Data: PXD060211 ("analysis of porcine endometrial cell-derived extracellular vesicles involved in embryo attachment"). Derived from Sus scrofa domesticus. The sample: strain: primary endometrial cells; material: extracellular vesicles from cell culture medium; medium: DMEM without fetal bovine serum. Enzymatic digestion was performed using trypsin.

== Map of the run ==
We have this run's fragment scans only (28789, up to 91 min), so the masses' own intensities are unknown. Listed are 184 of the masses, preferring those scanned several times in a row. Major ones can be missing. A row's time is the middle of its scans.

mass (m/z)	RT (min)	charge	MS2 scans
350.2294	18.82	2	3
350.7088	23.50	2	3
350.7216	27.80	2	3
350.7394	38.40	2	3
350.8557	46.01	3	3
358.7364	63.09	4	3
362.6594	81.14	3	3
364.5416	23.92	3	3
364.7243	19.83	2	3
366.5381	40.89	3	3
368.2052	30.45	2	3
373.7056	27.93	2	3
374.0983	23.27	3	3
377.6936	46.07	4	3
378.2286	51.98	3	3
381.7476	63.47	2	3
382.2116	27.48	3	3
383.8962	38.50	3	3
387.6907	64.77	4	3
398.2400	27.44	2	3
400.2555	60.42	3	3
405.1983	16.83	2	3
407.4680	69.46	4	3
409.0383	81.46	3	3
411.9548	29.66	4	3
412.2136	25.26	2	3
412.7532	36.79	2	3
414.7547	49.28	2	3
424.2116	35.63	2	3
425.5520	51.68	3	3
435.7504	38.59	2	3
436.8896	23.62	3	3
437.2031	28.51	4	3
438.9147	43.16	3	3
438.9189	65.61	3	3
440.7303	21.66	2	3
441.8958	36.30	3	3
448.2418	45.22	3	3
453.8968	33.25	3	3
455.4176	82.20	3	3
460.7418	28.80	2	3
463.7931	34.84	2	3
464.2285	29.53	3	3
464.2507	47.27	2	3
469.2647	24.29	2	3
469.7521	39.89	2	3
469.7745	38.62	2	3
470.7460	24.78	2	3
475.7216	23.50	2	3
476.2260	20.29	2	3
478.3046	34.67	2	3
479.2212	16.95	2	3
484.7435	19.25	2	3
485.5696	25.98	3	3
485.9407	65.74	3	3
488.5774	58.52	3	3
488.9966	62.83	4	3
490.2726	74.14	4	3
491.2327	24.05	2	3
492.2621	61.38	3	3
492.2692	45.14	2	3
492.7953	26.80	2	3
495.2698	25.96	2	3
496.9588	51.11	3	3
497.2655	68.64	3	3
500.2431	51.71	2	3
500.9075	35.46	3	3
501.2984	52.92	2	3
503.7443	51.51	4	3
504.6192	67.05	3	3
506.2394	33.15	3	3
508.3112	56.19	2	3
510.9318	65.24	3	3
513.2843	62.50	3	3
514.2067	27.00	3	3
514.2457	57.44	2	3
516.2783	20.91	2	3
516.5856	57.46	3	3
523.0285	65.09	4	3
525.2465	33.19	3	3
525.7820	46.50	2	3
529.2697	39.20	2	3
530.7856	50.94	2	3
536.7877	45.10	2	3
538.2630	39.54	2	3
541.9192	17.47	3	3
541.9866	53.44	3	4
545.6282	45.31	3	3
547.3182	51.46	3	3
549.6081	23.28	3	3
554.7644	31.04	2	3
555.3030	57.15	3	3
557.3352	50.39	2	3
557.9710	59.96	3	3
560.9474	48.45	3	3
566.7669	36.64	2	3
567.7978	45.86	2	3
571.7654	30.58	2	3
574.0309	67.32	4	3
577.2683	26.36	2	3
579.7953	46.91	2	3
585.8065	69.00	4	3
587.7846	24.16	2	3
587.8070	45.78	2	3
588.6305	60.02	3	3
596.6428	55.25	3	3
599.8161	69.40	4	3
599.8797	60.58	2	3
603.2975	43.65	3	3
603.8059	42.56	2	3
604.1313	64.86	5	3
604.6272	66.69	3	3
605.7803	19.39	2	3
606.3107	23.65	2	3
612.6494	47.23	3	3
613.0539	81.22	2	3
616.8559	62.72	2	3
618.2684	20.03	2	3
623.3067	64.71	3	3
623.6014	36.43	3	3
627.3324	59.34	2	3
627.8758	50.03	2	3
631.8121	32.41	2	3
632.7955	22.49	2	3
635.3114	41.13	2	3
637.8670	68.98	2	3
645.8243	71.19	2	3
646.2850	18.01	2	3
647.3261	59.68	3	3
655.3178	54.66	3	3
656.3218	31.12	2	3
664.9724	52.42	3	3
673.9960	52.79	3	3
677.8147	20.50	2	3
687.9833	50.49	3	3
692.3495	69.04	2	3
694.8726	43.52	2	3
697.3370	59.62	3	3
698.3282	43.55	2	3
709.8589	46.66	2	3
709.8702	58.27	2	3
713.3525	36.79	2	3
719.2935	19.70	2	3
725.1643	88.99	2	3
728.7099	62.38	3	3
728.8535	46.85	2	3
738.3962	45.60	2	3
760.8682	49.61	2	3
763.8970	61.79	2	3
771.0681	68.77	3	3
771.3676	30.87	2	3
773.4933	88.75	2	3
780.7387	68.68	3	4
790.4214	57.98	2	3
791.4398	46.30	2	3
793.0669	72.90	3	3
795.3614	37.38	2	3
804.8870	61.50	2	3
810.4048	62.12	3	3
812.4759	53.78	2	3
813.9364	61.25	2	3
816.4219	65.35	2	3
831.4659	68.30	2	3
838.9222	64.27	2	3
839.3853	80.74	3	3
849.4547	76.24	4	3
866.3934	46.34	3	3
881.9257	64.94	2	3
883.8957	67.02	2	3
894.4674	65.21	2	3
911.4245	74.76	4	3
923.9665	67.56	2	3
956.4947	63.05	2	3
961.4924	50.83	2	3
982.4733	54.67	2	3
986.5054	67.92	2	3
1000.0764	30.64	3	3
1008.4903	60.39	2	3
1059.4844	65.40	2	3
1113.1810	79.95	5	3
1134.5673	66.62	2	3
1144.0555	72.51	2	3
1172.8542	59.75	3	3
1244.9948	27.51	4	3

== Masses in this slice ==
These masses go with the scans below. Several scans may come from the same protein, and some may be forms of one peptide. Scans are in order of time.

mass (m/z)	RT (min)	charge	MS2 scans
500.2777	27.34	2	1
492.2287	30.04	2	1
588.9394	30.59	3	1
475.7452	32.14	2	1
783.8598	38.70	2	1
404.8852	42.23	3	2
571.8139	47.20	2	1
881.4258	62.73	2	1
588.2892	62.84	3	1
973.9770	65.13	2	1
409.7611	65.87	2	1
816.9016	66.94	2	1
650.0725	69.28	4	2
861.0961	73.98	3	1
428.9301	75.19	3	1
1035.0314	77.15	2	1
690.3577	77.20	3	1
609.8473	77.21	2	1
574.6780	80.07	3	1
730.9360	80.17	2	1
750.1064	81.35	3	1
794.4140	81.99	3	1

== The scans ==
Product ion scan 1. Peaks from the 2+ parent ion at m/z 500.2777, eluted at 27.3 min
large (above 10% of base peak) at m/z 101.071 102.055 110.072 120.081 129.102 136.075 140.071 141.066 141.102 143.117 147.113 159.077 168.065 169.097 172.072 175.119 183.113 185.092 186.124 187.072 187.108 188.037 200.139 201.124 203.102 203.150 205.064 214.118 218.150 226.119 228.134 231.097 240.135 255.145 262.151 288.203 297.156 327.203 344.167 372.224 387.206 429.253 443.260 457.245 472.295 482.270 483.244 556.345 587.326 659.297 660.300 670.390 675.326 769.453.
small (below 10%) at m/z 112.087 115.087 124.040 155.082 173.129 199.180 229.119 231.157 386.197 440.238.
Leading candidate: TEVNIAPGAK - 99%
Source protein: Inter-alpha-trypsin inhibitor heavy chain H2 (ITIH2, O02668)
Identified fragments:
E immonium 102.055
y1-H2O+ 129.102
y1+ 147.113
y2-H2O+ 200.139
y2-NH3+ 201.124
a2+ 203.102
y2+ 218.150
internal APG 226.119
b2+ 231.097
internal APGA 297.156
internal VNI 327.203
y4+ 372.224
y5+ 443.260
y6+ 556.345
y7+ 670.390
y8+ 769.453

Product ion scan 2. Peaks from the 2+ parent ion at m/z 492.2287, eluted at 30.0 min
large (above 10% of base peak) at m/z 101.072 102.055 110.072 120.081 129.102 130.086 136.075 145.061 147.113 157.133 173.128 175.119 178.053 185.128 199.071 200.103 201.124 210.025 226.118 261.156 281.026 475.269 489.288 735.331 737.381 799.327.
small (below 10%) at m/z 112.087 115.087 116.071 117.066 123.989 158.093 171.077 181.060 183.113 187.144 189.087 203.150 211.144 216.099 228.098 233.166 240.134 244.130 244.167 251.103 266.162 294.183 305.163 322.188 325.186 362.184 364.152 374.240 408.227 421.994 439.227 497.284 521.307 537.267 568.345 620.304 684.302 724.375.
Leading candidate: ALDM[Oxidation]ENFK - 99%
Source protein: Inter-alpha-trypsin inhibitor heavy chain H2 (ITIH2, O02668)
Identified fragments:
E immonium 102.055
F immonium 120.081
y1-H2O+ 129.102
y1-NH3+ 130.086
y1+ 147.113
a2+ 157.133
b2+ 185.128
y2+ 294.183
y3+ 408.227
y4+ 537.267
y5-CH4SO+ 620.304
y5+ 684.302
y6-CH4SO+ 735.331
y6+ 799.327

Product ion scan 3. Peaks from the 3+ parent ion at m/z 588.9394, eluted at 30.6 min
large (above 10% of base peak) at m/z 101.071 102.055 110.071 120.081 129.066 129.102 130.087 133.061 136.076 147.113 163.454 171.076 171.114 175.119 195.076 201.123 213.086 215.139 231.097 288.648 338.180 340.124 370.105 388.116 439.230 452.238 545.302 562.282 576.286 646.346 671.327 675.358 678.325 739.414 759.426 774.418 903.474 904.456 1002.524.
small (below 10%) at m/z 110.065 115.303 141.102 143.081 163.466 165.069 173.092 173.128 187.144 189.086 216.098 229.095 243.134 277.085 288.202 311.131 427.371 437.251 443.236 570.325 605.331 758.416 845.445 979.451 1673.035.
Leading candidate: EEM[Oxidation]QNNVEVVHTYR as its M+1 isotope - 95%
Source protein: N-myc downstream regulated 1 (NDRG1, A0A0B8RSJ1)
Identified fragments:
Q immonium 101.071
a1+ 102.055
H immonium 110.071
Y immonium 136.076
y1+ 175.119
internal NN 229.095
a2+ 231.097
internal EM[Oxidation] 277.085
y4++ 288.648
y2+ 338.180
b3-H2O+ 388.116
internal VVHT 437.251
y3+ 439.230
y7-H2O++ 443.236
y7++ 452.238
y4+ 576.286
y11-NH3++ 671.327
y5+ 675.358
y6+ 774.418
y7+ 903.474
y8+ 1002.524

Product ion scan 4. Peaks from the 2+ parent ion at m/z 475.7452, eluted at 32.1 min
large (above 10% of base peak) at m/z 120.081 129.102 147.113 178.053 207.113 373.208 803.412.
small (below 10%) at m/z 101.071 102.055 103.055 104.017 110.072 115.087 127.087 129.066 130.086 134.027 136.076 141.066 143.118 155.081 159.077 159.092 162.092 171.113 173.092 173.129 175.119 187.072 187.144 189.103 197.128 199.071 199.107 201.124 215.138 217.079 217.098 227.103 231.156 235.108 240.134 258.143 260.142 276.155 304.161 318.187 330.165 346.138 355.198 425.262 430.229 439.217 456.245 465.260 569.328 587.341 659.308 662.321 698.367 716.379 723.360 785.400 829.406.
Leading candidate: FSELTPEK - 99%
Source protein: T-complex protein 1 subunit epsilon (A0A8D1CTH2)
Identified fragments:
E immonium 102.055
F immonium 120.081
y1-H2O+ 129.102
y1-NH3+ 130.086
y1+ 147.113
internal TP-CO 171.113
internal LT-CO 187.144
internal LT-H2O 197.128
internal TP 199.107
a2+ 207.113
internal LT 215.138
b2-H2O+ 217.098
internal PE 227.103
b2+ 235.108
y2-H2O+ 258.143
y2+ 276.155
internal SEL 330.165
b3-H2O+ 346.138
y3-H2O+ 355.198
y3+ 373.208
y4-H2O+ 456.245
y5-H2O+ 569.328
y5+ 587.341
y6-H2O+ 698.367
y6+ 716.379
y7-H2O+ 785.400
y7+ 803.412

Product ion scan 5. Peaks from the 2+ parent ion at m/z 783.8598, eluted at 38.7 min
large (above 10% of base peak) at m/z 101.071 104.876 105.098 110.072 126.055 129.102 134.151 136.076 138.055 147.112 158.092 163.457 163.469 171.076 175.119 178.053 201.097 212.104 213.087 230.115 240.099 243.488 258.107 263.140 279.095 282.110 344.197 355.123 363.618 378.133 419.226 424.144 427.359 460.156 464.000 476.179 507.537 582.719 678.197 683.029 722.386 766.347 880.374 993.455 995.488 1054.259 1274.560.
Leading candidate: not identified

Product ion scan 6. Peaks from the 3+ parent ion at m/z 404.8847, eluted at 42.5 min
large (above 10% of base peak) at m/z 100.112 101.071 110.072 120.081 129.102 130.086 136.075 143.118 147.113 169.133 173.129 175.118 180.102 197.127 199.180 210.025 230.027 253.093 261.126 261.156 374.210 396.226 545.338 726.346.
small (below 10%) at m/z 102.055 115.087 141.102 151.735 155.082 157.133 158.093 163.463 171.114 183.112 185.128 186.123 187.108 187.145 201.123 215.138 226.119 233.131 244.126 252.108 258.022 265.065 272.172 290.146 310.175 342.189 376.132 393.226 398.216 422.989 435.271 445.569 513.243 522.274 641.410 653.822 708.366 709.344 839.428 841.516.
Leading candidate: LM[Oxidation]LLNVDHNK - 99%
Source protein: Fibrocystin-L (PKHD1L1, A0A8D0SJH6)
Identified fragments:
H immonium 110.072
y1-H2O+ 129.102
y1-NH3+ 130.086
y1+ 147.113
b2-CH4SO+ 197.127
a2+ 233.131
y2-NH3+ 244.126
b2+ 261.126
y2+ 261.156
b3+ 374.210
y3+ 398.216
y4+ 513.243
y6+ 726.346
y7+ 839.428

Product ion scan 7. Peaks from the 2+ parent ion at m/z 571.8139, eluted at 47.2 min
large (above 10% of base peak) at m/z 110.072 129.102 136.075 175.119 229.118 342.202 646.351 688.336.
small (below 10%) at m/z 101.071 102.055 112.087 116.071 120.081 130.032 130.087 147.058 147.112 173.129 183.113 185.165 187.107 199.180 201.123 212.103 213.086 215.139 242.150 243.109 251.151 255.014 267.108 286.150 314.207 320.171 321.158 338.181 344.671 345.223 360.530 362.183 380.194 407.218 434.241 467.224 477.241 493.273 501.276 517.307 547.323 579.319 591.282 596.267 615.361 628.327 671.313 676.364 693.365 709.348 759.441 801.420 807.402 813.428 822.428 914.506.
Leading candidate: LDIIPNSGGTR - 99%
Source protein: N-myc downstream regulated 1 (NDRG1, A0A0B8RSJ1)
Identified fragments:
R-NH3 immonium 112.087
y1+ 175.119
a2+ 201.123
internal PN 212.103
b2+ 229.118
a3+ 314.207
b3+ 342.202
y7++ 344.671
y5+ 477.241
y6+ 591.282
y7-NH3+ 671.313
y7+ 688.336
y8+ 801.420
y9+ 914.506

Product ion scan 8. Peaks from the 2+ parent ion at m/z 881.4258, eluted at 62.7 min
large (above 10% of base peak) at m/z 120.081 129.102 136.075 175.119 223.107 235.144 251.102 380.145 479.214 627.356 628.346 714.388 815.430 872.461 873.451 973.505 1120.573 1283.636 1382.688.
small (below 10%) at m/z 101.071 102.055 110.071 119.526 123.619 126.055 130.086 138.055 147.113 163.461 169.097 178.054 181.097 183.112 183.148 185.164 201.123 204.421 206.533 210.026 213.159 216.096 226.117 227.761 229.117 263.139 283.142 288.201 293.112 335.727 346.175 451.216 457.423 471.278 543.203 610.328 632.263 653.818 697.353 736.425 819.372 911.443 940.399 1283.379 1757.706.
Leading candidate: SYEVYFTGTSPQNLR - 99%
Source protein: Fibrocystin-L (PKHD1L1, A0A8D0SJH6)
Identified fragments:
Q immonium 101.071
E immonium 102.055
F immonium 120.081
Y immonium 136.075
y1+ 175.119
internal EV-CO 201.123
a2+ 223.107
internal PQ 226.117
internal EV 229.117
internal VY-CO 235.144
b2+ 251.102
internal VY 263.139
y2+ 288.201
internal YE 293.112
b3+ 380.145
a4+ 451.216
b4+ 479.214
y5-NH3+ 610.328
y5+ 627.356
y6+ 714.388
y7+ 815.430
y8+ 872.461
y9+ 973.505
y10+ 1120.573
y11+ 1283.636

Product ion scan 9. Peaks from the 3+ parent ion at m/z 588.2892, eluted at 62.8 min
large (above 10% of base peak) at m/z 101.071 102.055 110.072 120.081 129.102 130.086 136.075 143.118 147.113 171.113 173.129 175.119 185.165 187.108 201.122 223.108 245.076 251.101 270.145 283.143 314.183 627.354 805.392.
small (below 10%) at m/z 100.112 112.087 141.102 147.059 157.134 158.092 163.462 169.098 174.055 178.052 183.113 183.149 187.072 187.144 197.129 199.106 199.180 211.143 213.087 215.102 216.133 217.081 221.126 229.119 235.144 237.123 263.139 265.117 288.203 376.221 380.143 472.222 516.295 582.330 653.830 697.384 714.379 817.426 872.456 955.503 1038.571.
Leading candidate: SYEVYFTGTSPQNLR as its M+1 isotope - 99%
Source protein: Fibrocystin-L (PKHD1L1, A0A8D0SJH6)
Identified fragments:
Q immonium 101.071
E immonium 102.055
R-NH3 immonium 112.087
F immonium 120.081
Y immonium 136.075
y1-NH3+ 158.092
y1+ 175.119
a2+ 223.108
b2+ 251.101
y2+ 288.203
y5++ 314.183
b3+ 380.143
y5+ 627.354
y6+ 714.379
y8+ 872.456
y9-H2O+ 955.503

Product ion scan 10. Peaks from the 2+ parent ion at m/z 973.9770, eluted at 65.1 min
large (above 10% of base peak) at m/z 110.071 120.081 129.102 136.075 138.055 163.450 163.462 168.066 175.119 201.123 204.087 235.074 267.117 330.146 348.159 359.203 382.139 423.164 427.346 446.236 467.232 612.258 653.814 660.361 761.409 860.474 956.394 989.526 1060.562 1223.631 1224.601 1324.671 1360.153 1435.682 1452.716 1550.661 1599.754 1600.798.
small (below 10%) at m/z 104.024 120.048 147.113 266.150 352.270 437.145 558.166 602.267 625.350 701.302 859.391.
Leading candidate: ISM[Oxidation]FQTYAEVTTISPSR - 99%
Source protein: Fibrocystin-L (PKHD1L1, A0A8D0SJH6)
Identified fragments:
F immonium 120.081
Y immonium 136.075
y1+ 175.119
b2+ 201.123
internal SM[Oxidation] 235.074
b3-H2O+ 330.146
b3+ 348.159
y3+ 359.203
y4+ 446.236
y6+ 660.361
y7+ 761.409
y8+ 860.474
y9+ 989.526
y10+ 1060.562
y11+ 1223.631
y12+ 1324.671
y13+ 1452.716

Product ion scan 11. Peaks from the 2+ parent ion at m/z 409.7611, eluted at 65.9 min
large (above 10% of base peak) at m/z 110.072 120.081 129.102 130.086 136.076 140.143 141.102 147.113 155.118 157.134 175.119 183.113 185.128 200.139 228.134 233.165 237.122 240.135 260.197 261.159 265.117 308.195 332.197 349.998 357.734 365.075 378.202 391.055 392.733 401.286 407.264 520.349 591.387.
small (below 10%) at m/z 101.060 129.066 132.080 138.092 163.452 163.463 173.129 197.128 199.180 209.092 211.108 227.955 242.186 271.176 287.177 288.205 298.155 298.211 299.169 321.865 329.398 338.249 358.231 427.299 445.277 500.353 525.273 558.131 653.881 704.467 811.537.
Leading candidate: NLALFLK - 99%
Source protein: Fibrocystin-L (PKHD1L1, A0A8D0SJH6)
Identified fragments:
F immonium 120.081
y1-H2O+ 129.102
y1-NH3+ 130.086
y1+ 147.113
internal LA-CO 157.134
internal LA 185.128
a2+ 200.139
b2-NH3+ 211.108
b2+ 228.134
internal LF-CO 233.165
y2-H2O+ 242.186
y2+ 260.197
internal LF 261.159
a3+ 271.176
internal LAL 298.211
b3+ 299.169
internal ALF 332.197
y3+ 407.264
internal LALF 445.277
y4+ 520.349
y5+ 591.387
y6+ 704.467

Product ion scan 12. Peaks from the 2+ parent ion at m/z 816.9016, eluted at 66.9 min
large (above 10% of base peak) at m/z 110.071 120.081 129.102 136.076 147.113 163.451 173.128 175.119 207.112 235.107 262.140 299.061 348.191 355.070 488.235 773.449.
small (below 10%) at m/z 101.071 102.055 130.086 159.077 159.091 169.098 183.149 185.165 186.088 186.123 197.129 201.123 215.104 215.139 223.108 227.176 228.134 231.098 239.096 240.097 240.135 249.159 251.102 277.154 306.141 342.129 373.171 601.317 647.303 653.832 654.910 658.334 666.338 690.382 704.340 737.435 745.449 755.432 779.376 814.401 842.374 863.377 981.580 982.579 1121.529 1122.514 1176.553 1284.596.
Leading candidate: YAIYFSQTGLPEDK as its M+1 isotope - 99%
Source protein: Fibrocystin-L (PKHD1L1, A0A8D0SJH6)
Identified fragments:
Q immonium 101.071
E immonium 102.055
F immonium 120.081
y1-H2O+ 129.102
y1-NH3+ 130.086
Y immonium 136.076
y1+ 147.113
internal TG 159.077
a2+ 207.112
b2+ 235.107
internal IY-CO 249.159
y2+ 262.140
internal IY 277.154
internal PED 342.129
b3+ 348.191
y3-H2O+ 373.171
y4+ 488.235
y5+ 601.317
y10+ 1121.529
y11+ 1284.596

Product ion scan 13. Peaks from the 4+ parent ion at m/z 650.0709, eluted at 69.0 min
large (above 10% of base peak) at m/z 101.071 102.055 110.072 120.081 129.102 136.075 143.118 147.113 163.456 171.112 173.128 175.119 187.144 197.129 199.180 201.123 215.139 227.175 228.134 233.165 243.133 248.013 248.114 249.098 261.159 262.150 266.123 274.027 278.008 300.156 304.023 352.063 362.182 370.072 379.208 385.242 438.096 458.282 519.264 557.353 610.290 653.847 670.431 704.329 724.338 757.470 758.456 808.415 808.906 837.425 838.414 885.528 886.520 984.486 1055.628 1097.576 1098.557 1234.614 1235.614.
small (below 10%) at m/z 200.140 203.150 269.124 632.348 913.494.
Leading candidate: QHIINDM[Oxidation]NPGNLHLFINAYNSR - 99%
Source protein: N-myc downstream regulated 1 (NDRG1, A0A0B8RSJ1)
Identified fragments:
a1+ 101.071
H immonium 110.072
F immonium 120.081
Y immonium 136.075
y1+ 175.119
b2-H2O+ 248.114
b2-NH3+ 249.098
y2+ 262.150
b2+ 266.123
internal NPG 269.124
b3-NH3+ 362.182
b3+ 379.208
internal PGNLH 519.264
y5+ 610.290
internal PGNLHL 632.348
b6-NH3+ 704.329
y6+ 724.338
y14++ 808.415
y7+ 837.425
y8+ 984.486
y9+ 1097.576
y10+ 1234.614
y10+ isotope 1235.614

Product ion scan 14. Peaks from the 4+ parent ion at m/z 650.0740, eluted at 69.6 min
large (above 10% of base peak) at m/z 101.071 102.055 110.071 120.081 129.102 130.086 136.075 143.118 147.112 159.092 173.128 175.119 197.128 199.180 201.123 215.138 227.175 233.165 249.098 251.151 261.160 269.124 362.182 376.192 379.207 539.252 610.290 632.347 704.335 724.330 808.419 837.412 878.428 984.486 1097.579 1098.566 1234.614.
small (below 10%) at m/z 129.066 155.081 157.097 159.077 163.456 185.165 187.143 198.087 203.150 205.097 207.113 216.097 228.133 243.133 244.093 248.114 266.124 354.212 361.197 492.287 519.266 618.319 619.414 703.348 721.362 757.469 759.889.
Same precursor as scan 13. Shared peaks include scan 13's y1+, y5+, y6+, y7+, y8+, y9+, y10+ and y14++.
Leading candidate: QHIINDM[Oxidation]NPGNLHLFINAYNSR - 99%
Source protein: N-myc downstream regulated 1 (NDRG1, A0A0B8RSJ1)
Identified fragments:
a1+ 101.071
H immonium 110.071
F immonium 120.081
Y immonium 136.075
internal PG 155.081
y1+ 175.119
internal II-CO 199.180
internal II 227.175
internal IN 228.133
internal LF-CO 233.165
b2-H2O+ 248.114
b2-NH3+ 249.098
internal HI 251.151
internal LF 261.160
b2+ 266.124
internal NPG 269.124
b3-H2O+ 361.197
b3-NH3+ 362.182
y3+ 376.192
b3+ 379.207
b4+ 492.287
internal PGNLH 519.266
y4+ 539.252
y5+ 610.290
internal PGNLHL 632.347
b6-H2O+ 703.348
b6-NH3+ 704.335
b6+ 721.362
y6+ 724.330
y13++ 759.889
y14++ 808.419
y7+ 837.412
y8+ 984.486
y9+ 1097.579
y10+ 1234.614

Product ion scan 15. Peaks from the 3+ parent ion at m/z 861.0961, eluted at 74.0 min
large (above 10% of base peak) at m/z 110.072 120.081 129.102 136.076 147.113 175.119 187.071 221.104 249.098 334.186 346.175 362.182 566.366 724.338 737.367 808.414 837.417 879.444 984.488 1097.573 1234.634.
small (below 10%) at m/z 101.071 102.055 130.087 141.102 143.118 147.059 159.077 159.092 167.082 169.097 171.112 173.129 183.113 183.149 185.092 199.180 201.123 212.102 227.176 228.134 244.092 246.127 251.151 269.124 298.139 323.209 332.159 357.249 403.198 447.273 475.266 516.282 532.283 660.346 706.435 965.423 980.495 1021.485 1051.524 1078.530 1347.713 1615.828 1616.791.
Compared with scan 13, the neutral mass is about 15.99 Da lighter. Shared peaks include that scan's y1+, y6+, y7+, y8+, y9+, y10+ and y14++.
Leading candidate: QHIINDMNPGNLHLFINAYNSR - 90%
Source protein: N-myc downstream regulated 1 (NDRG1, A0A0B8RSJ1)
Identified fragments:
a1+ 101.071
H immonium 110.072
F immonium 120.081
Y immonium 136.076
y1+ 175.119
internal II-CO 199.180
internal NP 212.102
internal II 227.176
internal IN 228.134
b2-NH3+ 249.098
internal HI 251.151
internal NPG 269.124
b3-NH3+ 362.182
b4-NH3+ 475.266
y6+ 724.338
y14++ 808.414
y7+ 837.417
y8+ 984.488
y9+ 1097.573
y10+ 1234.634
y11+ 1347.713
y14+ 1615.828

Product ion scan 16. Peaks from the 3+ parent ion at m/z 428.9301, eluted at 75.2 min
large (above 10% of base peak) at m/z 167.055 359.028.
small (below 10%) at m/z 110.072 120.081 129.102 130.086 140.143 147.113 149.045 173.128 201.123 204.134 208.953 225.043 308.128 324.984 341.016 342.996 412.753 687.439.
Leading candidate: LSLFHSIVALGK - 90%
Source protein: Fibrocystin-L (PKHD1L1, A0A8D0SJH6)
Identified fragments:
H immonium 110.072
F immonium 120.081
y1-H2O+ 129.102
y1-NH3+ 130.086
y1+ 147.113
a2+ 173.128
b2+ 201.123
y2+ 204.134
y8++ 412.753
y7+ 687.439

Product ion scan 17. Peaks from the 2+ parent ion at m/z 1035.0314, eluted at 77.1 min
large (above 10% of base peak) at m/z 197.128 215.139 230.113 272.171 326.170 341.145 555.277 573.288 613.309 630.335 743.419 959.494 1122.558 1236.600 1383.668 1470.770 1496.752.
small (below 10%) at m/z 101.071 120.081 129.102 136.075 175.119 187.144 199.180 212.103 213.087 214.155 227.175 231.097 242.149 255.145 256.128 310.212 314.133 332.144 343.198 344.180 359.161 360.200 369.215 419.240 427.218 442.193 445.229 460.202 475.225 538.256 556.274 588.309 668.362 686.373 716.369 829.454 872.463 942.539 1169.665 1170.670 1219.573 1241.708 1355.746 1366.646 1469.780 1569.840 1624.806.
Leading candidate: LTETQIFNYSEIPNFPR - 90%
Source protein: Purine nucleoside phosphorylase (PNP, A0A8D2CDT2)
Identified fragments:
Q immonium 101.071
F immonium 120.081
Y immonium 136.075
y1+ 175.119
a2+ 187.144
b2-H2O+ 197.128
internal PN 212.103
internal TE-H2O 213.087
internal QI-CO 214.155
b2+ 215.139
internal TQ 230.113
internal TE 231.097
internal QI 242.149
y2-NH3+ 255.145
y2+ 272.171
internal TET-H2O 314.133
b3-H2O+ 326.170
internal TET 332.144
internal TQI 343.198
b3+ 344.180
y3+ 419.240
b4-H2O+ 427.218
b4+ 445.229
internal TETQ 460.202
b5-H2O+ 555.277
b5+ 573.288
y5-NH3+ 613.309
y5+ 630.335
b6-H2O+ 668.362
b6+ 686.373
y6+ 743.419
y7+ 872.463
y8+ 959.494
y9+ 1122.558
y10-NH3+ 1219.573
y10+ 1236.600
y11-NH3+ 1366.646
y11+ 1383.668
y12+ 1496.752
y13+ 1624.806

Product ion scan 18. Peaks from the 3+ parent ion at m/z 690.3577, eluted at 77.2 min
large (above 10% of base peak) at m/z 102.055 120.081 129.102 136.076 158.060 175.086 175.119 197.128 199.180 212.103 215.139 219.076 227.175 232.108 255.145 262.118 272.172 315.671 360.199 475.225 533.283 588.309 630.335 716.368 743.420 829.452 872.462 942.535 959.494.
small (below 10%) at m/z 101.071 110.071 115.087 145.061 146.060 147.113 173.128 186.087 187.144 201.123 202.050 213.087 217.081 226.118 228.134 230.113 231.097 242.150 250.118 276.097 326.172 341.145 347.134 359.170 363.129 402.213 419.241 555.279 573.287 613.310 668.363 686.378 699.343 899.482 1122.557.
The same neutral mass as scan 17, at another charge and at about the same time. Shared peaks include scan 17's y1+, y2+, y3+, y5+, y6+, y7+, y8+ and y9+.
Leading candidate: LTETQIFNYSEIPNFPR - 90%
Source protein: Purine nucleoside phosphorylase (PNP, A0A8D2CDT2)
Identified fragments:
Q immonium 101.071
E immonium 102.055
F immonium 120.081
Y immonium 136.076
y1+ 175.119
a2+ 187.144
b2-H2O+ 197.128
internal PN 212.103
internal TE-H2O 213.087
b2+ 215.139
internal SE 217.081
internal TQ 230.113
internal TE 231.097
internal QI 242.150
y2-NH3+ 255.145
internal FN 262.118
y2+ 272.172
y5++ 315.671
b3-H2O+ 326.172
internal PNF 359.170
y3-NH3+ 402.213
y3+ 419.241
y4+ 533.283
b5-H2O+ 555.279
b5+ 573.287
y5-NH3+ 613.310
y5+ 630.335
b6-H2O+ 668.363
b6+ 686.378
y6+ 743.420
y7+ 872.462
y8+ 959.494
y9+ 1122.557

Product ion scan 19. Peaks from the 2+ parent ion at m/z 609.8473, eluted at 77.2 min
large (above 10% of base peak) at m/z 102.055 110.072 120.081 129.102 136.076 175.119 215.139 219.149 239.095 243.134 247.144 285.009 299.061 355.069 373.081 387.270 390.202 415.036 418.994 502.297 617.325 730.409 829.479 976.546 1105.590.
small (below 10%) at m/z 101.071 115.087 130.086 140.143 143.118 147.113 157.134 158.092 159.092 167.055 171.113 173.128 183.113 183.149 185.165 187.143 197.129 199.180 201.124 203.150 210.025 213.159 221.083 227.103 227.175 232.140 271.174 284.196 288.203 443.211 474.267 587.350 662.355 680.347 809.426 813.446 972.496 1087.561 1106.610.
Leading candidate: IEFVLDDVIR - 90%
Source protein: Fibrocystin-L (PKHD1L1, A0A8D0SJH6)
Identified fragments:
E immonium 102.055
F immonium 120.081
y1-NH3+ 158.092
y1+ 175.119
internal VL-CO 185.165
internal VL 213.159
a2+ 215.139
internal FV-CO 219.149
b2+ 243.134
internal FV 247.144
y2-NH3+ 271.174
y2+ 288.203
y3+ 387.270
b3+ 390.202
internal VLDD 443.211
y4+ 502.297
y5+ 617.325
y6+ 730.409
y7+ 829.479
y8+ 976.546
y9+ 1105.590

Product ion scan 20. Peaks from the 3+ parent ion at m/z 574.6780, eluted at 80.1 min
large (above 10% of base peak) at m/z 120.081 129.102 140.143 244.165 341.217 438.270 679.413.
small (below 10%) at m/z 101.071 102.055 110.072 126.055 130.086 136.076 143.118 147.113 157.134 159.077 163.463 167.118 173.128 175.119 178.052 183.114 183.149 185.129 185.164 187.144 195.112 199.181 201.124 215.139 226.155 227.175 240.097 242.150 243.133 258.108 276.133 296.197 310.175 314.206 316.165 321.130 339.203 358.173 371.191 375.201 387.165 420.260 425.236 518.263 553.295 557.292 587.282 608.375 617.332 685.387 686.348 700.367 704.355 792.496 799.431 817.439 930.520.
Leading candidate: LEQFVSILIAGIPPPK - 99%
Source protein: Purine nucleoside phosphorylase (PNP, A0A8D2CDT2)
Identified fragments:
Q immonium 101.071
E immonium 102.055
F immonium 120.081
y1-H2O+ 129.102
y1-NH3+ 130.086
y1+ 147.113
internal IA-CO 157.134
internal PP-CO 167.118
internal SI-CO 173.128
internal SI-H2O 183.114
internal IA 185.129
internal PP 195.112
internal IL-CO 199.181
internal SI 201.124
a2+ 215.139
y2-H2O+ 226.155
internal IL 227.175
internal EQ-H2O 240.097
internal IAG 242.150
b2+ 243.133
y2+ 244.165
internal EQ 258.108
internal QF 276.133
internal SIL-H2O 296.197
internal SIL 314.206
internal AGIP 339.203
y3+ 341.217
b3+ 371.191
internal QFV 375.201
y4-H2O+ 420.260
y4+ 438.270
b4+ 518.263
y6+ 608.375
b5+ 617.332
y7+ 679.413
b6-H2O+ 686.348
b6+ 704.355
y8+ 792.496
b7-H2O+ 799.431
b7+ 817.439
b8+ 930.520

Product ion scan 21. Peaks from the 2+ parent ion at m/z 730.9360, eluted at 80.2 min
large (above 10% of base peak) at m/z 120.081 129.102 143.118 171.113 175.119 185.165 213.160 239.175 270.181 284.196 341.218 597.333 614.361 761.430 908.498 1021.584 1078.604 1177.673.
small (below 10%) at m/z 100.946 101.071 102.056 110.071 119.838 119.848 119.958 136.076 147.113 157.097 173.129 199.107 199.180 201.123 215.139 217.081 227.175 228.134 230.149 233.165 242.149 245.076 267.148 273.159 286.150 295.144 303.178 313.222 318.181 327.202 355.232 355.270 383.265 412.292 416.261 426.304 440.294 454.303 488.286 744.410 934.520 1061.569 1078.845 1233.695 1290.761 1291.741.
Leading candidate: AVLVGIFFPTLQR - 99%
Source protein: Fibrocystin-L (PKHD1L1, A0A8D0SJH6)
Identified fragments:
Q immonium 101.071
F immonium 120.081
internal VG-CO 129.102
a2+ 143.118
internal VG 157.097
b2+ 171.113
y1+ 175.119
internal VL-CO 185.165
internal PT 199.107
internal VL 213.160
internal TL 215.139
internal LQ 242.149
internal FF-CO 267.148
internal LVG 270.181
b3+ 284.196
y2-NH3+ 286.150
internal FF 295.144
y2+ 303.178
internal GIF 318.181
a4+ 355.270
b4+ 383.265
y3+ 416.261
y5-NH3+ 597.333
y5+ 614.361
y6-NH3+ 744.410
y6+ 761.430
y7+ 908.498
y8+ 1021.584
y9-NH3+ 1061.569
y9+ 1078.604
y10+ 1177.673
y11+ 1290.761

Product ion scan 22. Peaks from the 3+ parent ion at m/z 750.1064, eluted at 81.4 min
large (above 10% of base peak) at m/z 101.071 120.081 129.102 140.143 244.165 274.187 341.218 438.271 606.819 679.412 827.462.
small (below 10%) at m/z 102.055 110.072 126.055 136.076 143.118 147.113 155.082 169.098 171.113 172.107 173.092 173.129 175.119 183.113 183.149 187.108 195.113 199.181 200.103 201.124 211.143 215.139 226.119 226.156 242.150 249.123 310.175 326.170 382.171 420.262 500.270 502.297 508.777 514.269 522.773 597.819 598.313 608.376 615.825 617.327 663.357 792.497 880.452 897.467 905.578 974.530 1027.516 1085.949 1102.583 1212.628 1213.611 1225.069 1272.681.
Against scan 20, this peptide measures about 526.29 Da heavier. Recurring here: scan 20's y1+, y2+, y3+, y4+, y6+, y7+ and y8+.
Leading candidate: QAAQKLEQFVSILIAGIPPPK - 99%
Source protein: Purine nucleoside phosphorylase (PNP, A0A8D2CDT2)
Identified fragments:
a1+ 101.071
E immonium 102.055
F immonium 120.081
y1-H2O+ 129.102
y1+ 147.113
internal VS-H2O 169.098
y3++ 171.113
a2+ 172.107
internal SI-CO 173.129
internal SI-H2O 183.113
internal IP-CO 183.149
internal VS 187.108
internal PP 195.113
b2+ 200.103
internal SI 201.124
internal IP 211.143
y2-H2O+ 226.156
internal IAG 242.150
y2+ 244.165
y3+ 341.218
b4-NH3+ 382.171
y4-H2O+ 420.262
y4+ 438.271
b9++ 522.773
b11-H2O++ 606.819
y6+ 608.376
b11++ 615.825
b12-H2O++ 663.357
y7+ 679.412
y8+ 792.497
b8-NH3+ 880.452
y9+ 905.578
b9-NH3+ 1027.516
b11-H2O+ 1212.628
b11-NH3+ 1213.611

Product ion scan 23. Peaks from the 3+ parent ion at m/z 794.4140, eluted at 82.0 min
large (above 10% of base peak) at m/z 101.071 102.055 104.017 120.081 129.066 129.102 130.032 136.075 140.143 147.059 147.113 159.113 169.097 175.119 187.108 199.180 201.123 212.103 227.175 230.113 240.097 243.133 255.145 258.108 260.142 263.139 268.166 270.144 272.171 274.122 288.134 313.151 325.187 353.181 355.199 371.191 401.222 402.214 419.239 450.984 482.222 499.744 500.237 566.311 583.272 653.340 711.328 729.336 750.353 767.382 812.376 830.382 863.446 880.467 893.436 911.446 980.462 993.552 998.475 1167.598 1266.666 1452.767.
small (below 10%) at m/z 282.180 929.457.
Leading candidate: EQLETQTVSVVC[+71.0371]LLNSFFPR - 90%
Source protein: Ig-like domain-containing protein (A0A4X1W4H6)
Identified fragments:
Q immonium 101.071
a1+ 102.055
F immonium 120.081
internal VS-CO 159.113
internal VS-H2O 169.097
y1+ 175.119
internal VS 187.108
internal LL-CO 199.180
internal TV 201.123
internal LL 227.175
a2+ 230.113
b2-H2O+ 240.097
internal LE 243.133
y2-NH3+ 255.145
b2+ 258.108
y2+ 272.171
internal VC[+71.0371] 274.122
b3-H2O+ 353.181
b3+ 371.191
internal C[+71.0371]LL 401.222
y3-NH3+ 402.214
y3+ 419.239
b4-H2O+ 482.222
b4+ 500.237
y4+ 566.311
b5-H2O+ 583.272
y5+ 653.340
b6-H2O+ 711.328
b6+ 729.336
y6-NH3+ 750.353
y6+ 767.382
b7-H2O+ 812.376
b7+ 830.382
y7-NH3+ 863.446
y7+ 880.467
b8-H2O+ 911.446
b8+ 929.457
y8+ 993.552
b9-H2O+ 998.475
y9+ 1167.598
y10+ 1266.666
y12+ 1452.767

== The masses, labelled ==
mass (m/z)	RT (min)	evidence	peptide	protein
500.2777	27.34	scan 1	TEVNIAPGAK	ITIH2
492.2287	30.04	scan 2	ALDM[Oxidation]ENFK	ITIH2
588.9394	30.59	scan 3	EEM[Oxidation]QNNVEVVHTYR as its M+1 isotope	NDRG1
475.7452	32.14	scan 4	FSELTPEK	T-complex protein 1 subunit epsilon (A0A8D1CTH2)
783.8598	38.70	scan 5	unlabelled	-
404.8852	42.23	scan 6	LM[Oxidation]LLNVDHNK	PKHD1L1
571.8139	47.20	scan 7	LDIIPNSGGTR	NDRG1
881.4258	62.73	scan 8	SYEVYFTGTSPQNLR	PKHD1L1
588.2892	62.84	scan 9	SYEVYFTGTSPQNLR as its M+1 isotope	PKHD1L1
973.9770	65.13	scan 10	ISM[Oxidation]FQTYAEVTTISPSR	PKHD1L1
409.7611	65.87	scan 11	NLALFLK	PKHD1L1
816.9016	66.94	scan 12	YAIYFSQTGLPEDK as its M+1 isotope	PKHD1L1
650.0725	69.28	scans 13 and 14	QHIINDM[Oxidation]NPGNLHLFINAYNSR	NDRG1
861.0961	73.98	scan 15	QHIINDMNPGNLHLFINAYNSR	NDRG1
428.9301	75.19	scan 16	LSLFHSIVALGK	PKHD1L1
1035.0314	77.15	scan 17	LTETQIFNYSEIPNFPR	PNP
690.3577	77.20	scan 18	LTETQIFNYSEIPNFPR	PNP
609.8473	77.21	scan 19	IEFVLDDVIR	PKHD1L1
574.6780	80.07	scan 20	LEQFVSILIAGIPPPK	PNP
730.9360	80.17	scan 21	AVLVGIFFPTLQR	PKHD1L1
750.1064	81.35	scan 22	QAAQKLEQFVSILIAGIPPPK	PNP
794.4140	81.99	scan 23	EQLETQTVSVVC[+71.0371]LLNSFFPR	Ig-like domain-containing protein (A0A4X1W4H6)

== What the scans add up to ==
- Scans 1 and 2: 2 peptides of Inter-alpha-trypsin inhibitor heavy chain H2 (ITIH2, O02668). These scans cover residues 148-165 of its 935 residues.
- Scans 3, 7, 13, 14 and 15: 3 peptides of N-myc downstream regulated 1 (NDRG1, A0A0B8RSJ1). These scans cover residues 199-234 and 362-372 of its 384 residues.
- Scans 6, 8, 9, 10, 11, 12, 16, 19 and 21: 8 peptides of Fibrocystin-L (PKHD1L1, A0A8D0SJH6). These scans cover residues 263-279, 414-427, 3814-3863, 3960-3966 and 4168-4177 of its 4241 residues.
- Scans 17, 18, 20 and 22: 3 peptides of Purine nucleoside phosphorylase (PNP, A0A8D2CDT2). These scans cover residues 57-73 and 281-301 of its 303 residues.